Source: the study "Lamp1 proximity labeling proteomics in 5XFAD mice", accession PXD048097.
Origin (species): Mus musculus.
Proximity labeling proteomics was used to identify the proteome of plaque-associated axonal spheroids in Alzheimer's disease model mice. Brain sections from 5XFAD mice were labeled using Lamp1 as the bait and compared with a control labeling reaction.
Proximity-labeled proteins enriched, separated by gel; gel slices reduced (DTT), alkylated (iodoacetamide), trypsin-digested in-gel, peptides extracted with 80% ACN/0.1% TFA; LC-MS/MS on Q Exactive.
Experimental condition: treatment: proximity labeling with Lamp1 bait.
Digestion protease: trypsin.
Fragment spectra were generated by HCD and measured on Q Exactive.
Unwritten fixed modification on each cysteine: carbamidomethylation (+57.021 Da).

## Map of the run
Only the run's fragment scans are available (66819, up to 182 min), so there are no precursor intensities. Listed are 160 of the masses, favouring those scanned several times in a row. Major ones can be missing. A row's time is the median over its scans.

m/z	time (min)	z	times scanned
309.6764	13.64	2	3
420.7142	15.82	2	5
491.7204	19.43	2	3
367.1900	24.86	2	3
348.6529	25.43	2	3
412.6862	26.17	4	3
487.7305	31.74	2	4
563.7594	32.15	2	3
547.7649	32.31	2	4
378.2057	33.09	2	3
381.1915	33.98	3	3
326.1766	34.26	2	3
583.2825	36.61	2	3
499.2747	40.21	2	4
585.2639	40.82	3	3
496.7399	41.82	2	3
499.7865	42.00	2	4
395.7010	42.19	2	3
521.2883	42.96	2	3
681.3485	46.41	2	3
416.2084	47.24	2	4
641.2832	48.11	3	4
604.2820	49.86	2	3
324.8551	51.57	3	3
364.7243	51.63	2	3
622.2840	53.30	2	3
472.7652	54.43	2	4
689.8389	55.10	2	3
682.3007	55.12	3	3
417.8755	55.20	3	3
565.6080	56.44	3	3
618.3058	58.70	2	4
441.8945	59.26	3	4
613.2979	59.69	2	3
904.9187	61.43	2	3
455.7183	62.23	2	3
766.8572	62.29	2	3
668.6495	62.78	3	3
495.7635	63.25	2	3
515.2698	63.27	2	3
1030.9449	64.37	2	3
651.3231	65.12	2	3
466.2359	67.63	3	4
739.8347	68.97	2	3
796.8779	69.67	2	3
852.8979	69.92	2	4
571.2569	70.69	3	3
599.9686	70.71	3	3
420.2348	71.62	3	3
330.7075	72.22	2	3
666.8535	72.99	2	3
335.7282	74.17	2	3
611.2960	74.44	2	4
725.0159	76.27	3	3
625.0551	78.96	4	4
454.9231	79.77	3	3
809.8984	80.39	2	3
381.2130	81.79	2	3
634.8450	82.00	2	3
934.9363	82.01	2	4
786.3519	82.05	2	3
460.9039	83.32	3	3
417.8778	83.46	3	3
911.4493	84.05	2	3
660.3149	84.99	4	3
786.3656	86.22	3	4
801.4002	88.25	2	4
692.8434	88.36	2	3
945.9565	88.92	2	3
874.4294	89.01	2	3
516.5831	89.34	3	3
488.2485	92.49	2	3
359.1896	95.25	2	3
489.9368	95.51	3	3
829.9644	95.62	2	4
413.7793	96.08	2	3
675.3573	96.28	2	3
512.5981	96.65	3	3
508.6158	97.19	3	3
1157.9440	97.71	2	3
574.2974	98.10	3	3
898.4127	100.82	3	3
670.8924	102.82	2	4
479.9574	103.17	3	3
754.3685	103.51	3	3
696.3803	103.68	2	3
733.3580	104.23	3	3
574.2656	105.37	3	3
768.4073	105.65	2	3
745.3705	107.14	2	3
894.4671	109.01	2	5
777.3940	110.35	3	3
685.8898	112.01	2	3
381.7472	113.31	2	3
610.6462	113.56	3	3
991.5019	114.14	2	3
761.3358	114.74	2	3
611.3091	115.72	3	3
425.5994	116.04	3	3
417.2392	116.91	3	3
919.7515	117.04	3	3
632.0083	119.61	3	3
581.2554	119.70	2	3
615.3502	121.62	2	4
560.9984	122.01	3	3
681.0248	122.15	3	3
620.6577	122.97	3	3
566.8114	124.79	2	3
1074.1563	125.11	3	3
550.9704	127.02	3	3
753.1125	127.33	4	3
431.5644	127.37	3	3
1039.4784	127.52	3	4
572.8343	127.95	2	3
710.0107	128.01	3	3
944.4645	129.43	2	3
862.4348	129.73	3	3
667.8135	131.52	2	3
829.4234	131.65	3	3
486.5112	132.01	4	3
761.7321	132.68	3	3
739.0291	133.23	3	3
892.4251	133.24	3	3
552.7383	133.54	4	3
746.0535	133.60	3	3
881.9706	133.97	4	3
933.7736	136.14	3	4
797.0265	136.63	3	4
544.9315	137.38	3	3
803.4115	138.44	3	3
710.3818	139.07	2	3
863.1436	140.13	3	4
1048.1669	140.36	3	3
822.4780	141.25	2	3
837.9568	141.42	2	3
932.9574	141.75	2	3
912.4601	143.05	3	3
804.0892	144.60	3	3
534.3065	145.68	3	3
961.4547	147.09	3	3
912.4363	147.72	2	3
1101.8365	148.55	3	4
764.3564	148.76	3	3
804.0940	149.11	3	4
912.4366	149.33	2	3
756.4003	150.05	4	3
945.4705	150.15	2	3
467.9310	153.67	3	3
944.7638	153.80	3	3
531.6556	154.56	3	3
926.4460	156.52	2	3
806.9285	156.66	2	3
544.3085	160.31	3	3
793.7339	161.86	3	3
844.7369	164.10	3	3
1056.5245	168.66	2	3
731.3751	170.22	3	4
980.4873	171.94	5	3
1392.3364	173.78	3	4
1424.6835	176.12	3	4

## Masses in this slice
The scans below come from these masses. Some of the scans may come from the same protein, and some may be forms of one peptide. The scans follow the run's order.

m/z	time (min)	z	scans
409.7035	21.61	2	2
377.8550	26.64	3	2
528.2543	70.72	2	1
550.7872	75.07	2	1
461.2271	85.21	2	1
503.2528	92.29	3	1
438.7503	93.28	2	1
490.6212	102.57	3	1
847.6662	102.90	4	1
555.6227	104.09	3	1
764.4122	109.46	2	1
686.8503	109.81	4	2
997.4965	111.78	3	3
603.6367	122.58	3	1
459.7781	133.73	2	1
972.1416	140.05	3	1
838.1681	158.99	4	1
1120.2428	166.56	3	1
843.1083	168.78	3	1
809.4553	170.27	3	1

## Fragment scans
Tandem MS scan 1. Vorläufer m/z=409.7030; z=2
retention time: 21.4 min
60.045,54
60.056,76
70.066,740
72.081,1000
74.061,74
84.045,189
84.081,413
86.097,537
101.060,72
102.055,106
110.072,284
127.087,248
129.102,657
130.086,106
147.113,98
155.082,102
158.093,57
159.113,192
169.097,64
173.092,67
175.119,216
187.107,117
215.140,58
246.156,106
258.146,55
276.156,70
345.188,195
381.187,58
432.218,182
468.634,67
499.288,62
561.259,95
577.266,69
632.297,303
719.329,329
Fragment ions: 175.119: y_1 +R, 246.156: y_2 +A, 432.218: y_4 +GE, 561.259: y_5 +E, 632.297: y_6 +A, 719.329: y_7 +S, 187.107: b_2 +VS, 258.146: b_3 +A, 158.093: y_1-NH3, 169.097: b_2-H2O, 159.113: a_2, 60.045: S immonium, 72.081: V immonium, 84.045: E-H2O immonium, 102.055: E immonium
Best hit: VSAEGEAR - 0.99
Source protein: Microtubule-associated protein 1B (Map1b, P14873)

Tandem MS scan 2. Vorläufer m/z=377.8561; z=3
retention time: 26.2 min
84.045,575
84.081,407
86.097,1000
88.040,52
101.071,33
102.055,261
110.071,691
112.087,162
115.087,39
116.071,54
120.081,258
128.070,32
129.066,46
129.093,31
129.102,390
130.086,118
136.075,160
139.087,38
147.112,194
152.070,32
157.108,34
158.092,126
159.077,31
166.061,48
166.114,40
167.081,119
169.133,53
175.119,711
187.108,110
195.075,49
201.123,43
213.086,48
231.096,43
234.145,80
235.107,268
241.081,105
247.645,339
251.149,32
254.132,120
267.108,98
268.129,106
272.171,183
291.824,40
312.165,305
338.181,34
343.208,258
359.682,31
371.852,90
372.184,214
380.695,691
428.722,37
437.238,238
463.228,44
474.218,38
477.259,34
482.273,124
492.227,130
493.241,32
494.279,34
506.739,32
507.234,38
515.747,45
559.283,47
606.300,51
Fragment ions: 175.119: y_1 +R, 166.114: y_2++ +R, 494.279: y_3 +Y, 247.645: y_3++, 312.165: y_4++ +E, 380.695: y_5++ +H, 254.132: y_5+++, 437.238: y_6++ +I, 157.108: y_1-H2O, 158.092: y_1-NH3, 477.259: y_3-NH3, 606.300: y_4-NH3, 428.722: y_6-NH3++, 493.241: y_7-NH3++, 241.081: b_2-H2O, 102.055: a_1, 231.096: a_2, 371.852: p-H2O+++, 372.184: p-NH3+++, 251.149: internal IH, 267.108: internal HE, 84.045: E-H2O immonium, 86.097: L/I immonium, 110.071: H immonium, 112.087: R-NH3 immonium, 136.075: Y immonium
Best hit: EEIHEYRR - 0.99
Source protein: Alpha-internexin (Ina, P46660)

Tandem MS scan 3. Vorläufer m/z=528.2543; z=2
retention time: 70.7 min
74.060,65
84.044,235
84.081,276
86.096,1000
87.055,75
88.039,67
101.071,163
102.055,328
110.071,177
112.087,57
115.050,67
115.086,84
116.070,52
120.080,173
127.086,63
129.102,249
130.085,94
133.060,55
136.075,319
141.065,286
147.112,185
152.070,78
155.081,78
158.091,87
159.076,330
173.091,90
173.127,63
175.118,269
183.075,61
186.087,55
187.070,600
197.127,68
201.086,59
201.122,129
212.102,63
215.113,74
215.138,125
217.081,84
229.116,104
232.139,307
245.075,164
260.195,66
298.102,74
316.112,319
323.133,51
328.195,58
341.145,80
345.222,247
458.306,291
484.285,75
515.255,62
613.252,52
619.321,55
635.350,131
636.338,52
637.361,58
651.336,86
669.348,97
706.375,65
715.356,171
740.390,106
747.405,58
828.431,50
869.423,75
Fragment ions: nothing assigned
Best hit: none found

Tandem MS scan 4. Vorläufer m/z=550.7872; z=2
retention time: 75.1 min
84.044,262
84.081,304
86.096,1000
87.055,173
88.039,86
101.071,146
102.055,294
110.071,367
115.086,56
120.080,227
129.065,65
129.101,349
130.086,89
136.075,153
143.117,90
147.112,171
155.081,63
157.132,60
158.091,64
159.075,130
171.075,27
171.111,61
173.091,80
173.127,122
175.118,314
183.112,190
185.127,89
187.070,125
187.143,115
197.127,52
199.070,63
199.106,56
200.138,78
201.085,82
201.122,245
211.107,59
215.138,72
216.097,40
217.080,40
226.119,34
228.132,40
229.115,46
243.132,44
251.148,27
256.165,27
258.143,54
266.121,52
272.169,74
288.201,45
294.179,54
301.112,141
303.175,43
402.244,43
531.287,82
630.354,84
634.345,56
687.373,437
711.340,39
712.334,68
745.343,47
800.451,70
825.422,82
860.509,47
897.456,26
Fragment ions: 175.118: y_1 +R, 288.201: y_2 +L, 402.244: y_3 +N, 531.287: y_4 +E, 630.354: y_5 +V, 687.373: y_6 +G, 800.451: y_7 +L, 187.070: b_2 +DA, 301.112: b_3 +N, 158.091: y_1-NH3, 88.039: a_1, 159.075: a_2, 84.044: E-H2O immonium, 86.096: L/I immonium, 87.055: N immonium, 102.055: E immonium
Best hit: DANLGVENLR - 0.99
Source protein: Acetyl-CoA carboxylase 2 (Acacb, E9Q4Z2)

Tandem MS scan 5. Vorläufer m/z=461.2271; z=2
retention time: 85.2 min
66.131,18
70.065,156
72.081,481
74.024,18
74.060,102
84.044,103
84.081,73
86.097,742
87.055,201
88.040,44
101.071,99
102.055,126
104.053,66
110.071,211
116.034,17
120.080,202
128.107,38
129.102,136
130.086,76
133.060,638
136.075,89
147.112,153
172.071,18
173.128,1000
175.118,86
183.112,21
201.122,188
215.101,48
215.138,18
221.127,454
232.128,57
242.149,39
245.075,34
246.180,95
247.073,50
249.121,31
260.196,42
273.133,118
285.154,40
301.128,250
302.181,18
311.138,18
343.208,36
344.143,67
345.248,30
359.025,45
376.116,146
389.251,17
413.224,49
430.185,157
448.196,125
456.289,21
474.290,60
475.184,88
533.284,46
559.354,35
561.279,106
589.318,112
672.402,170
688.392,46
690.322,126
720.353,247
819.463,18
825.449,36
Fragment ions: nothing assigned
Best hit: no confident match

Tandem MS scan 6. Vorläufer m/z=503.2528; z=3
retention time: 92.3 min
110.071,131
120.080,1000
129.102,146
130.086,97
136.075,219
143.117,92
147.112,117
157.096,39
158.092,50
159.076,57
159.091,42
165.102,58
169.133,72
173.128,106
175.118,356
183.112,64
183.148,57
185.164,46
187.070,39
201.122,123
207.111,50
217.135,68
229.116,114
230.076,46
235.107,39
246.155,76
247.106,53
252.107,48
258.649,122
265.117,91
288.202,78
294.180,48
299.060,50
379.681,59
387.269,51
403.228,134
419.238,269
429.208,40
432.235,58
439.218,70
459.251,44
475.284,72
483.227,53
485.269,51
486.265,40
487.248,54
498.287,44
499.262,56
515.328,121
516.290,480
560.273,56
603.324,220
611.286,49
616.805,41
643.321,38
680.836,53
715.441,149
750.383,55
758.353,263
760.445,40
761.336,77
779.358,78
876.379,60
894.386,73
Fragment ions: 175.118: y_1 +R, 419.238: y_3 +PF, 516.290: y_4 +P, 258.649: y_4++, 603.324: y_5 +S, 750.383: y_6 +F, 616.805: y_10++, 680.836: y_11++ +Q, 432.235: b_3 +FQR, 643.321: b_5 +PN, 758.353: b_6 +D, 379.681: b_6++, 158.092: y_1-NH3, 499.262: y_4-NH3, 207.111: internal FS-CO, 230.076: internal ND, 235.107: internal FS, 429.208: internal FSPP, 483.227: internal RPND, 120.080: F immonium
Best hit: FQRPNDFSPPFR - 0.99
Source protein: Glutamate receptor ionotropic, NMDA 2B (Grin2b, Q01097)

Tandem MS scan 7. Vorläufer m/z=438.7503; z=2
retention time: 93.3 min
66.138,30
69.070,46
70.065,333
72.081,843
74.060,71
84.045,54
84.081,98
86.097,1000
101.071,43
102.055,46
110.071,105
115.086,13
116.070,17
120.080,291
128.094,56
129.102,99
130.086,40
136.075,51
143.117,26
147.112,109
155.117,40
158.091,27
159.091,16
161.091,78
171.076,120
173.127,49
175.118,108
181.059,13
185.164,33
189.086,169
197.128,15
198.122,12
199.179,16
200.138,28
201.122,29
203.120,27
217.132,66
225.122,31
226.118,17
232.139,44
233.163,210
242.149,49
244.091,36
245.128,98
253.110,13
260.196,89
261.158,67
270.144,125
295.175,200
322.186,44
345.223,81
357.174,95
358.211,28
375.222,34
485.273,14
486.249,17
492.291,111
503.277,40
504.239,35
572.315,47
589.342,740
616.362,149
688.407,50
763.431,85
Fragment ions: 175.118: y_1 +R, 232.139: y_2 +G, 345.223: y_3 +L, 492.291: y_4 +F, 589.342: y_5 +P, 295.175: y_5++, 688.407: y_6 +V, 189.086: b_2 +TS, 158.091: y_1-NH3, 572.315: y_5-NH3, 171.076: b_2-H2O, 270.144: b_3-H2O, 74.060: a_1, 161.091: a_2, 197.128: internal VP, 217.132: internal PF-CO, 233.163: internal FL-CO, 245.128: internal PF, 261.158: internal FL, 358.211: internal PFL, 70.065: P immonium, 72.081: V immonium, 86.097: L/I immonium, 120.080: F immonium
Best hit: TSVPFLGR - 0.99
Source protein: Sarcosine dehydrogenase, mitochondrial (Sardh, Q99LB7)

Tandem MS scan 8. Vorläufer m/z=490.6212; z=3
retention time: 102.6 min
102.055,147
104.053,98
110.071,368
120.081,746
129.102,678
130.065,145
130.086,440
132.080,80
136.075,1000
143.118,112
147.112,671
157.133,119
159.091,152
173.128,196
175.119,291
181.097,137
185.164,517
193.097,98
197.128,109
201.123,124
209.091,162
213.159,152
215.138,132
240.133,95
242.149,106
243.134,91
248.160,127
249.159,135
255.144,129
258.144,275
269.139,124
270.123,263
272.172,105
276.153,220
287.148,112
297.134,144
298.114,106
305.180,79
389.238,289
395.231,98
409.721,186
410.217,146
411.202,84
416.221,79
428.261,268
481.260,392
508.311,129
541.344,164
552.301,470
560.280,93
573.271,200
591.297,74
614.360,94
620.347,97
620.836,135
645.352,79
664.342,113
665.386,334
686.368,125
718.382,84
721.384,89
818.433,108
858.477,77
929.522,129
Fragment ions: 147.112: y_1 +K, 248.160: y_2 +T, 395.231: y_3 +F, 508.311: y_4 +L, 858.477: y_7 +NHV, 929.522: y_8 +A, 213.159: b_2 +VL, 129.102: y_1-H2O, 130.086: y_1-NH3, 620.347: y_11-H2O++, 620.836: y_11-NH3++, 185.164: a_2, 110.071: H immonium, 120.081: F immonium
Best hit: VLQSIANHVLFTK - 0.99
Source protein: Neurofibromin (Nf1, Q04690)

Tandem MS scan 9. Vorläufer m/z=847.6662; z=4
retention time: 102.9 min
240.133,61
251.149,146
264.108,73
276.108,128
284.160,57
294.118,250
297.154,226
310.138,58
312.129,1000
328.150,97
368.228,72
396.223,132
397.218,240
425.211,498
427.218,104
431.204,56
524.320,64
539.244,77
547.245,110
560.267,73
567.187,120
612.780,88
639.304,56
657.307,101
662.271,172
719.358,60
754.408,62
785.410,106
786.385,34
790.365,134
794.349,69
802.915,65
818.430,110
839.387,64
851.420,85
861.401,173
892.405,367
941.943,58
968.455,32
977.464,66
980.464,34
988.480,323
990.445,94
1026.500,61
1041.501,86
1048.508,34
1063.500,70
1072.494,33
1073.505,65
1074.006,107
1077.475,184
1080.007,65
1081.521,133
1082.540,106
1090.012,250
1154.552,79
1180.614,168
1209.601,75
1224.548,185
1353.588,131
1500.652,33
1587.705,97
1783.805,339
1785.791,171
Fragment ions: 547.245: y_4, 662.271: y_5 +D, 790.365: y_6 +K, 861.401: y_7 +A, 431.204: y_7++, 990.445: y_8 +E, 1077.475: y_9 +S, 539.244: y_9++, 1224.548: y_10 +F, 612.780: y_10++, 1353.588: y_11 +E, 1500.652: y_12 +F, 1587.705: y_13 +S, 794.349: y_13++, 1783.805: y_15 +PV, 892.405: y_15++, 941.943: y_16++ +V, 977.464: y_17++ +A, 1041.501: y_18++ +Q, 1090.012: y_19++ +P, 988.480: y_26+++, 312.129: b_3 +SSH, 425.211: b_4 +L, 851.420: b_8, 1081.521: b_10 +TE, 1209.601: b_11 +K, 802.915: b_15++, 1082.540: b_20++, 968.455: y_17-H2O++, 294.118: b_3-H2O, 1063.500: b_10-H2O, 397.218: a_4, 251.149: internal HL, 284.160: internal PVS, 297.154: internal PQA, 310.138: internal PTE-H2O, 328.150: internal PTE, 396.223: internal PQAV, 427.218: internal PTEV, 560.267: internal PVSFE, 657.307: internal PTEVTE
Best hit: SSHLPTEVTEKPQAVPVSFEFSEAKDENER - 0.99
Source protein: Microtubule-associated protein 1B (Map1b, P14873)

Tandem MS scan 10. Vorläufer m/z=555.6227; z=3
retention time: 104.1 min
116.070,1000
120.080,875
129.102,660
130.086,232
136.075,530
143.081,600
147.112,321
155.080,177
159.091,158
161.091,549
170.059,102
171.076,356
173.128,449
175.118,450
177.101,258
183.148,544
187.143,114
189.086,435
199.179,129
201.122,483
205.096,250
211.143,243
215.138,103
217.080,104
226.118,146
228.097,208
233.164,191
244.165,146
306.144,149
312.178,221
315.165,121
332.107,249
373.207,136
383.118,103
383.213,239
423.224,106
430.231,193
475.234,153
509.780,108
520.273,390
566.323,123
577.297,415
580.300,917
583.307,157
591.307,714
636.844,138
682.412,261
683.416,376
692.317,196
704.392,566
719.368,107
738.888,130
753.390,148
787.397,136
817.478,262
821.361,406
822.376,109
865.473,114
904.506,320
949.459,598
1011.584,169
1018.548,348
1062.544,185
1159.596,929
Fragment ions: 147.112: y_1 +K, 373.207: y_3 +PE, 430.231: y_4 +G, 577.297: y_5 +F, 692.317: y_6 +D, 821.361: y_7 +E, 949.459: y_8 +K, 475.234: y_8++, 1062.544: y_9 +I, 1159.596: y_10 +P, 580.300: y_10++, 636.844: y_11++ +I, 738.888: y_13++ +GF, 189.086: b_2 +ST, 129.102: y_1-H2O, 130.086: y_1-NH3, 171.076: b_2-H2O, 228.097: b_3-H2O, 161.091: a_2, 306.144: internal TGF, 583.307: internal PIKED, 120.080: F immonium
Best hit: STGFIPIKEDFGPEK - 0.99
Source protein: Microtubule-associated protein 1B (Map1b, P14873)

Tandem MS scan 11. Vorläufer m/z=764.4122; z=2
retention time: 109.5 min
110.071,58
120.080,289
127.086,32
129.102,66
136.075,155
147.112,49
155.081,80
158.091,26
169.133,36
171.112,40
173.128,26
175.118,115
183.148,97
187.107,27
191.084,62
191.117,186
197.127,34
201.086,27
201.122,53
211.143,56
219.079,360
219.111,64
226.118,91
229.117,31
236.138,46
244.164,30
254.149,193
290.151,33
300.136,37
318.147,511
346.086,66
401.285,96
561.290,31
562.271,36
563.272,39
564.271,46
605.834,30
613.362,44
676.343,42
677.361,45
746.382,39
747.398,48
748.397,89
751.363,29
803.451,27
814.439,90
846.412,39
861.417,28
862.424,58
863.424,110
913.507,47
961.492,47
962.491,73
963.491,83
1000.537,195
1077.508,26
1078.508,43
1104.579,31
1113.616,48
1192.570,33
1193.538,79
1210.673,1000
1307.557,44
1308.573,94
Fragment ions: 175.118: y_1 +R, 401.285: y_3 +LL, 613.362: y_5 +PD, 814.439: y_7 +SN, 913.507: y_8 +V, 1000.537: y_9 +S, 1113.616: y_10 +I, 1210.673: y_11 +P, 605.834: y_11++, 219.079: b_2 +M[Oxidation]A, 318.147: b_3 +V, 158.091: y_1-NH3, 155.081: b_2-CH4SO, 254.149: b_3-CH4SO, 300.136: b_3-H2O, 191.084: a_2, 290.151: a_3, 169.133: internal VP-CO, 171.112: internal AV, 173.128: internal IS-CO, 183.148: internal PI-CO, 187.107: internal SV, 197.127: internal VP, 201.122: internal IS, 211.143: internal PI, 229.117: internal DL
Best hit: M[Oxidation]AVPISVSNPDLLR - 0.99
Source protein: Acetyl-CoA carboxylase 2 (Acacb, E9Q4Z2)

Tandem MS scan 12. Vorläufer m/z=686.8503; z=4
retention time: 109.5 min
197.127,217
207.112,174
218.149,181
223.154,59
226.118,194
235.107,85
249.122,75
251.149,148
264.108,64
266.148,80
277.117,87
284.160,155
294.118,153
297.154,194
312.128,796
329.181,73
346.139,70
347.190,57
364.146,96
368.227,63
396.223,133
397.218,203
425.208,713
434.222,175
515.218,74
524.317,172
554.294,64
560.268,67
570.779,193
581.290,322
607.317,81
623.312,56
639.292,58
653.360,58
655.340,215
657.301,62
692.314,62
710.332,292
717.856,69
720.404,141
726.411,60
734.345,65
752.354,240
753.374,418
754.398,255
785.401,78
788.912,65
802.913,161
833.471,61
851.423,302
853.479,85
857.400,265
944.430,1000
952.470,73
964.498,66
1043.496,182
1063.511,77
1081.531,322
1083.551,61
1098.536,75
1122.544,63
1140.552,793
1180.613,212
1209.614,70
Relative to scan 9, the neutral mass is about 643.26 Da lighter. The peaks in common include that scan's b_3, b_4, b_8, b_11 and b_15++. Shifted by that mass: scan 9's y_8 to 347.190 (y_3 here), y_9 to 434.222 (y_4 here), y_10 to 581.290 (y_5 here), y_11 to 710.332 (y_6 here), y_12 to 857.400 (y_7 here).
Fragment ions: 218.149: y_2 +AK, 347.190: y_3 +E, 434.222: y_4 +S, 581.290: y_5 +F, 710.332: y_6 +E, 857.400: y_7 +F, 944.430: y_8 +S, 1043.496: y_9 +V, 1140.552: y_10 +P, 570.779: y_10++, 312.128: b_3 +SSH, 425.208: b_4 +L, 623.312: b_6 +PT, 752.354: b_7 +E, 851.423: b_8 +V, 952.470: b_9 +T, 1209.614: b_11 +EK, 717.856: b_13++ +PQ, 753.374: b_14++ +A, 802.913: b_15++ +V, 329.181: y_3-H2O, 1122.544: y_10-H2O, 294.118: b_3-H2O, 734.345: b_7-H2O, 397.218: a_4, 197.127: internal VP, 207.112: internal SF-CO, 223.154: internal HL-CO, 226.118: internal PQ, 235.107: internal SF, 249.122: internal FE-CO, 251.149: internal HL, 266.148: internal PVS-H2O, 277.117: internal FE, 284.160: internal PVS, 297.154: internal PQA, 346.139: internal SFE-H2O, 364.146: internal SFE, 396.223: internal PQAV, 560.268: internal PVSFE, 657.301: internal PTEVTE
Best hit: SSHLPTEVTEKPQAVPVSFEFSEAK - 0.99
Source protein: Microtubule-associated protein 1B (Map1b, P14873)

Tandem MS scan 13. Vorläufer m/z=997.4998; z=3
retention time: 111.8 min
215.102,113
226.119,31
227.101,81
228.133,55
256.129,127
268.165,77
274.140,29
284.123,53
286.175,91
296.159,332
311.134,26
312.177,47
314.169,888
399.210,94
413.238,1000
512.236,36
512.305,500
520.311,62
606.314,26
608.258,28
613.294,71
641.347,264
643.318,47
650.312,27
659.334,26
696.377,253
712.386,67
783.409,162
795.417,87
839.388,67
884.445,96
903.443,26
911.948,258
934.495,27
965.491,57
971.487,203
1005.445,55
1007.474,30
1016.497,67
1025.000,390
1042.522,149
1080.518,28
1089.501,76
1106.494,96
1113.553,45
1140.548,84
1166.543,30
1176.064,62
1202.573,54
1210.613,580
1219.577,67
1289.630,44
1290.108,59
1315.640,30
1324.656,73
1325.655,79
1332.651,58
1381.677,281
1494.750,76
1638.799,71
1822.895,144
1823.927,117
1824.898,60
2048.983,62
Fragment ions: 312.177: y_2 +HR, 399.210: y_3 +S, 696.377: y_6 +PSL, 783.409: y_7 +S, 971.487: y_9 +ST, 1042.522: y_10 +A, 1113.553: y_11 +A, 1210.613: y_12 +P, 1324.656: y_13 +N, 1381.677: y_14 +G, 1494.750: y_15 +I, 1638.799: y_17 +GS, 1822.895: y_19 +PS, 911.948: y_19++, 2048.983: y_21 +PE, 1025.000: y_21++, 215.102: b_2 +[Acetyl]-AT, 314.169: b_3 +V, 413.238: b_4 +V, 512.305: b_5 +V, 641.347: b_6 +E, 712.386: b_7 +A, 903.443: y_19-NH3++, 1080.518: y_22-H2O++, 296.159: b_3-H2O, 795.417: b_8-H2O, 286.175: a_3, 227.101: internal EP, 1325.655: y_13 iso1
Best hit: [Acetyl]-ATVVVEATEPEPSGSIGNPAASTSPSLSHR - 0.99
Source protein: Microtubule-associated protein 1B (Map1b, P14873)

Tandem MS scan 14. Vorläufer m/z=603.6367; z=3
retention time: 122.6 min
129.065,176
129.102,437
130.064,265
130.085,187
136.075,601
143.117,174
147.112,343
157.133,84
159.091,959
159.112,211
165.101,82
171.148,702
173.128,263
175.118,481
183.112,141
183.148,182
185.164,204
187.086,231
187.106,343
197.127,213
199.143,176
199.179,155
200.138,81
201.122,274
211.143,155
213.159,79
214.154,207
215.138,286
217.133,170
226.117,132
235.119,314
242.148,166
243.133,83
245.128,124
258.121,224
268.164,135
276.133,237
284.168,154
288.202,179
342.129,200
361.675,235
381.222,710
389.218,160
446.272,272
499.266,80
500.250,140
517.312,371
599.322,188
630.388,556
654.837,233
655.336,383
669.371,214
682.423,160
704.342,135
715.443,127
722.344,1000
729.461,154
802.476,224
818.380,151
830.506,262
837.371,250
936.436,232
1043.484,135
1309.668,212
Fragment ions: 147.112: y_1 +K, 284.168: y_2 +H, 381.222: y_3 +P, 722.344: y_6 +PED, 361.675: y_6++, 837.371: y_7 +D, 936.436: y_8 +V, 242.148: b_2 +QI, 389.218: b_3 +F, 129.102: y_1-H2O, 130.085: y_1-NH3, 499.266: b_4-H2O, 500.250: b_4-NH3, 599.322: b_5-NH3, 669.371: b_6-H2O, 214.154: a_2, 342.129: internal DPE, 159.091: W immonium
Best hit: QIFQVAWVDPEDPHK - 0.99
Source protein: Acetyl-CoA carboxylase 2 (Acacb, E9Q4Z2)

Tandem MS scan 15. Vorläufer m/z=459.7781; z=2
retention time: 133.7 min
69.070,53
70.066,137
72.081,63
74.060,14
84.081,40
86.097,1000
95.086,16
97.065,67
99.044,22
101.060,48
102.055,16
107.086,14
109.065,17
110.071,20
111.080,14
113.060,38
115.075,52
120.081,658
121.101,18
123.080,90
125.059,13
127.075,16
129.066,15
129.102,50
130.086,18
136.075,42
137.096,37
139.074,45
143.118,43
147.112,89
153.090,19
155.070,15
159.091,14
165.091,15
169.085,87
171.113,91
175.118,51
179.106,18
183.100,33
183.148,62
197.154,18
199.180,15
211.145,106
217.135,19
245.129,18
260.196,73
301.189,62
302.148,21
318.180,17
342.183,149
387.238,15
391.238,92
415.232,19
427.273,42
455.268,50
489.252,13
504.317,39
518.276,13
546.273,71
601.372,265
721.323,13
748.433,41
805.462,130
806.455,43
Fragment ions: 147.112: y_1 +K, 260.196: y_2 +I, 391.238: y_3 +M, 504.317: y_4 +L, 601.372: y_5 +P, 301.189: y_5++, 748.433: y_6 +F, 805.462: y_7 +G, 171.113: b_2 +IG, 318.180: b_3 +F, 415.232: b_4 +P, 129.102: y_1-H2O, 130.086: y_1-NH3, 143.118: a_2, 387.238: a_4, 183.148: internal PL-CO, 211.145: internal PL, 217.135: internal FP-CO, 245.129: internal FP, 302.148: internal GFP, 342.183: internal PLM, 455.268: internal PLMI, 489.252: internal FPLM, 70.066: P immonium, 84.081: K-NH3 immonium, 86.097: L/I immonium, 120.081: F immonium
Best hit: IGFPLMIK - 0.99
Source protein: Acetyl-CoA carboxylase 2 (Acacb, E9Q4Z2)

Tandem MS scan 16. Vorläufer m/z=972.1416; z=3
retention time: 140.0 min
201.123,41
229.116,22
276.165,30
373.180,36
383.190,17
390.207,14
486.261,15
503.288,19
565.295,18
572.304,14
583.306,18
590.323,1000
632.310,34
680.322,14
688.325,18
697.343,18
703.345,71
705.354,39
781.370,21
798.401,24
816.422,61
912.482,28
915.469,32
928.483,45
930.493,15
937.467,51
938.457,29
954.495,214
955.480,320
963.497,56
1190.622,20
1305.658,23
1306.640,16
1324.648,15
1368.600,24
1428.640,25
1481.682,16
Fragment ions: 632.310: y_5, 703.345: y_6 +A, 816.422: y_7 +I, 963.497: y_8 +F, 1190.622: y_11 +GGL, 1305.658: y_12 +N[Deamidated], 229.116: b_2 +DL, 1368.600: b_12, 1481.682: b_13 +I, 937.467: y_17-NH3++, 201.123: a_2
Best hit: DLEEETGLHTGWIQN[Deamidated]GGLFIASNQQR - 0.65; or DLEEETGLHTGWIQNGGLFIASNQQR as its M+1 isotope - 0.20
Source protein: Sarcosine dehydrogenase, mitochondrial (Sardh, Q99LB7)

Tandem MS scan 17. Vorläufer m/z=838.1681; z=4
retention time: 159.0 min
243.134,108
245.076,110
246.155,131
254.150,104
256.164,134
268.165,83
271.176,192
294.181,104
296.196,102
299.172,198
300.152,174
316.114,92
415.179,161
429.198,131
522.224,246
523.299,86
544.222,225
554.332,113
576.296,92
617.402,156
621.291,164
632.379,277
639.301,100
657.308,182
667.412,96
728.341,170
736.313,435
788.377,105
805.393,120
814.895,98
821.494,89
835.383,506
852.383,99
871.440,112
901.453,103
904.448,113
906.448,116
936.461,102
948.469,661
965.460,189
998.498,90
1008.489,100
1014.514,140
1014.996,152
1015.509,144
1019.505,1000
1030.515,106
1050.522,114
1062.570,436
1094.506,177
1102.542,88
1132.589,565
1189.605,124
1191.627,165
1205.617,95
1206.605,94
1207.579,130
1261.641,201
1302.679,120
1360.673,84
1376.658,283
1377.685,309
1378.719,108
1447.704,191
Fragment ions: 522.224: y_4, 621.291: y_5 +V, 736.313: y_6 +D, 835.383: y_7 +V, 948.469: y_8 +L, 1019.505: y_9 +A, 1132.589: y_10 +L, 1261.641: y_11 +E, 1376.658: y_12 +D, 1447.704: y_13 +A, 256.164: b_3 +VGV, 1102.542: b_12, 1015.509: y_18-H2O++, 243.134: internal EL, 245.076: internal DE, 300.152: internal DLA, 316.114: internal ADE, 415.179: internal DLAD, 429.198: internal LADE
Best hit: VGVGAVGM[Oxidation]ACAISILMKDLADELALVDVMEDK - 0.70; or VGVGAVGMACAISILM[Oxidation]KDLADELALVDVMEDK - 0.15
Source protein: L-lactate dehydrogenase A chain (Ldha, P06151)

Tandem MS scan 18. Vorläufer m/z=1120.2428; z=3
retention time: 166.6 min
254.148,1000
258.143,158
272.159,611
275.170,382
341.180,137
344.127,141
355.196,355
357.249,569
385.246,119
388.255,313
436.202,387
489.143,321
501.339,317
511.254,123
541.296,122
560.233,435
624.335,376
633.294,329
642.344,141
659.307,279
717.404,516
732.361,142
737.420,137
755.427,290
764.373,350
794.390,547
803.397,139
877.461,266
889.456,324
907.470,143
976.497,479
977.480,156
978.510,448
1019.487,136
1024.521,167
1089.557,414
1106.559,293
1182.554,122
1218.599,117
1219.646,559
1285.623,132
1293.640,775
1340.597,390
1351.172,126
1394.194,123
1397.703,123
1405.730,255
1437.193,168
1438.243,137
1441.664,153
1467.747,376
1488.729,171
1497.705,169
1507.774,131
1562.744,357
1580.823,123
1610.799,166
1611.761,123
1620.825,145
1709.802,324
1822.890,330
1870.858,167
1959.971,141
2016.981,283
Fragment ions: 275.170: y_2 +QK, 388.255: y_3 +I, 501.339: y_4 +L, 717.404: y_6 +SE, 889.456: y_8 +GN[Deamidated], 976.497: y_9 +S, 1089.557: y_10 +L, 1218.599: y_11 +E, 1562.744: y_14 +SQE, 1709.802: y_15 +F, 1822.890: y_16 +L, 1959.971: y_17 +H, 2016.981: y_18 +G, 1293.640: y_23++, 1437.193: y_26++ +SSI, 272.159: b_3 +LTG, 385.246: b_4 +L, 258.143: y_2-NH3, 254.148: b_3-H2O, 642.344: b_7-H2O, 755.427: b_8-H2O, 357.249: a_4, 344.127: internal PDM
Best hit: LTGLTSSIPDMILGHLFSQEELSGN[Deamidated]SELIQK - 0.98
Source protein: Protein NDRG2 (Ndrg2, Q9QYG0)

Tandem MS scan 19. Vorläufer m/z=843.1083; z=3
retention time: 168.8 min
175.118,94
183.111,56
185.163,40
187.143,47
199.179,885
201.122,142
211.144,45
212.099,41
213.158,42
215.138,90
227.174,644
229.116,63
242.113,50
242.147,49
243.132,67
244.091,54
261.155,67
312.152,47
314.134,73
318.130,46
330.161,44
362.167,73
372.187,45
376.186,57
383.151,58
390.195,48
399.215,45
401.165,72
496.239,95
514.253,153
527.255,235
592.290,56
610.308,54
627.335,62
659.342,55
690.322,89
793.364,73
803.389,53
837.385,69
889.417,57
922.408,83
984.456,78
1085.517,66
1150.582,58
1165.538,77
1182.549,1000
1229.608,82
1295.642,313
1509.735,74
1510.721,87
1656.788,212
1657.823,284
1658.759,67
Fragment ions: 261.155: y_2 +NK, 390.195: y_3 +E, 527.255: y_4 +H, 690.322: y_5 +Y, 837.385: y_6 +F, 984.456: y_7 +F, 1085.517: y_8 +T, 1182.549: y_9 +P, 1295.642: y_10 +L, 1509.735: y_12 +DV, 1656.788: y_13 +F, 227.174: b_2 +LI, 372.187: y_3-H2O, 1165.538: y_9-NH3, 199.179: a_2, 183.111: internal LS-H2O, 185.163: internal VL-CO, 187.143: internal TI-CO, 201.122: internal LS, 211.144: internal LP, 213.158: internal VL, 215.138: internal TI, 244.091: internal EN, 318.130: internal SET, 362.167: internal FDV, 376.186: internal IFD, 793.364: internal PTFFYH
Best hit: LILSETTIFDVLPTFFYHENK - 0.99
Source protein: Acetyl-CoA carboxylase 2 (Acacb, E9Q4Z2)

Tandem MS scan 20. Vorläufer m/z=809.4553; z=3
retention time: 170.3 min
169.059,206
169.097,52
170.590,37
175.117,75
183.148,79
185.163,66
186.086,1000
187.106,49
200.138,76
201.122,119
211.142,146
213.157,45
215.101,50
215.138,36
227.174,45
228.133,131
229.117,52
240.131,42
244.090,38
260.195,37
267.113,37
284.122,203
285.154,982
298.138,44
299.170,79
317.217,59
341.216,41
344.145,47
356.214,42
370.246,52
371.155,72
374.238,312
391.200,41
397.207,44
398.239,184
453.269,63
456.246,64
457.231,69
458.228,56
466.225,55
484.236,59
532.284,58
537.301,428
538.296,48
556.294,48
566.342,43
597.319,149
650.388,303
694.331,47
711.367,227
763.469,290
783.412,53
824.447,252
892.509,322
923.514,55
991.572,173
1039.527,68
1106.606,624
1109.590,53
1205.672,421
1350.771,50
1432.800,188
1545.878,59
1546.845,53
Fragment ions: 260.195: y_2 +IK, 317.217: y_3 +G, 374.238: y_4 +G, 537.301: y_5 +Y, 650.388: y_6 +I, 763.469: y_7 +L, 892.509: y_8 +E, 991.572: y_9 +V, 1106.606: y_10 +D, 1205.672: y_11 +V, 1432.800: y_13 +NI, 1545.878: y_14 +L, 186.086: b_2 +GQ, 285.154: b_3 +V, 398.239: b_4 +L, 169.059: b_2-NH3, 370.246: a_4, 169.097: internal PA, 183.148: internal LP-CO, 185.163: internal VL-CO, 187.106: internal VD-CO, 200.138: internal QV-CO, 201.122: internal SL, 211.142: internal LP, 213.157: internal VL, 215.101: internal VD, 227.174: internal LL, 228.133: internal QV, 229.117: internal VE, 284.122: internal PAD, 341.216: internal QVL, 344.145: internal DVE, 356.214: internal ELI, 371.155: internal PADS, 397.207: internal LPAD, 484.236: internal PADSL, 597.319: internal PADSLL
Best hit: GQVLPADSLLNIVDVELIYGGIK - 0.99
Source protein: Acetyl-CoA carboxylase 2 (Acacb, E9Q4Z2)

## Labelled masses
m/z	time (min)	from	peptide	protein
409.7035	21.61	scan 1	VSAEGEAR	Map1b
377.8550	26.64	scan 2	EEIHEYRR	Ina
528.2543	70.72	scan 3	unlabelled	-
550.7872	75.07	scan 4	DANLGVENLR	Acacb
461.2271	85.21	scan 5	unlabelled	-
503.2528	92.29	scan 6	FQRPNDFSPPFR	Grin2b
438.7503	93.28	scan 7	TSVPFLGR	Sardh
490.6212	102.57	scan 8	VLQSIANHVLFTK	Nf1
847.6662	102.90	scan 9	SSHLPTEVTEKPQAVPVSFEFSEAKDENER	Map1b
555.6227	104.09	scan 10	STGFIPIKEDFGPEK	Map1b
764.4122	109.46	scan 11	M[Oxidation]AVPISVSNPDLLR	Acacb
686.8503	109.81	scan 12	SSHLPTEVTEKPQAVPVSFEFSEAK	Map1b
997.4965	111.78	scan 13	[Acetyl]-ATVVVEATEPEPSGSIGNPAASTSPSLSHR	Map1b
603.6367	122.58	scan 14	QIFQVAWVDPEDPHK	Acacb
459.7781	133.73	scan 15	IGFPLMIK	Acacb
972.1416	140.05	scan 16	DLEEETGLHTGWIQN[Deamidated]GGLFIASNQQR (uncertain)	Sardh
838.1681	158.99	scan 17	VGVGAVGM[Oxidation]ACAISILMKDLADELALVDVMEDK (site uncertain)	Ldha
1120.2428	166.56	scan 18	LTGLTSSIPDMILGHLFSQEELSGN[Deamidated]SELIQK	Ndrg2
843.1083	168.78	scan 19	LILSETTIFDVLPTFFYHENK	Acacb
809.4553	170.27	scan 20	GQVLPADSLLNIVDVELIYGGIK	Acacb

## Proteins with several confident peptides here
- Scans 1, 9, 10, 12 and 13: 5 peptides of Microtubule-associated protein 1B (Map1b, P14873). These scans cover residues 2-31, 1283-1290, 1340-1369 and 1457-1471 of its 2464 residues.
- Scans 4, 11, 14, 15, 19 and 20: 6 peptides of Acetyl-CoA carboxylase 2 (Acacb, E9Q4Z2). These scans cover residues 437-444, 791-813, 1256-1276, 1325-1338, 1833-1847 and 1890-1899 of its 2448 residues.
- Scans 7 and 16: 2 peptides of Sarcosine dehydrogenase, mitochondrial (Sardh, Q99LB7). These scans cover residues 137-162 and 804-811 of its 919 residues.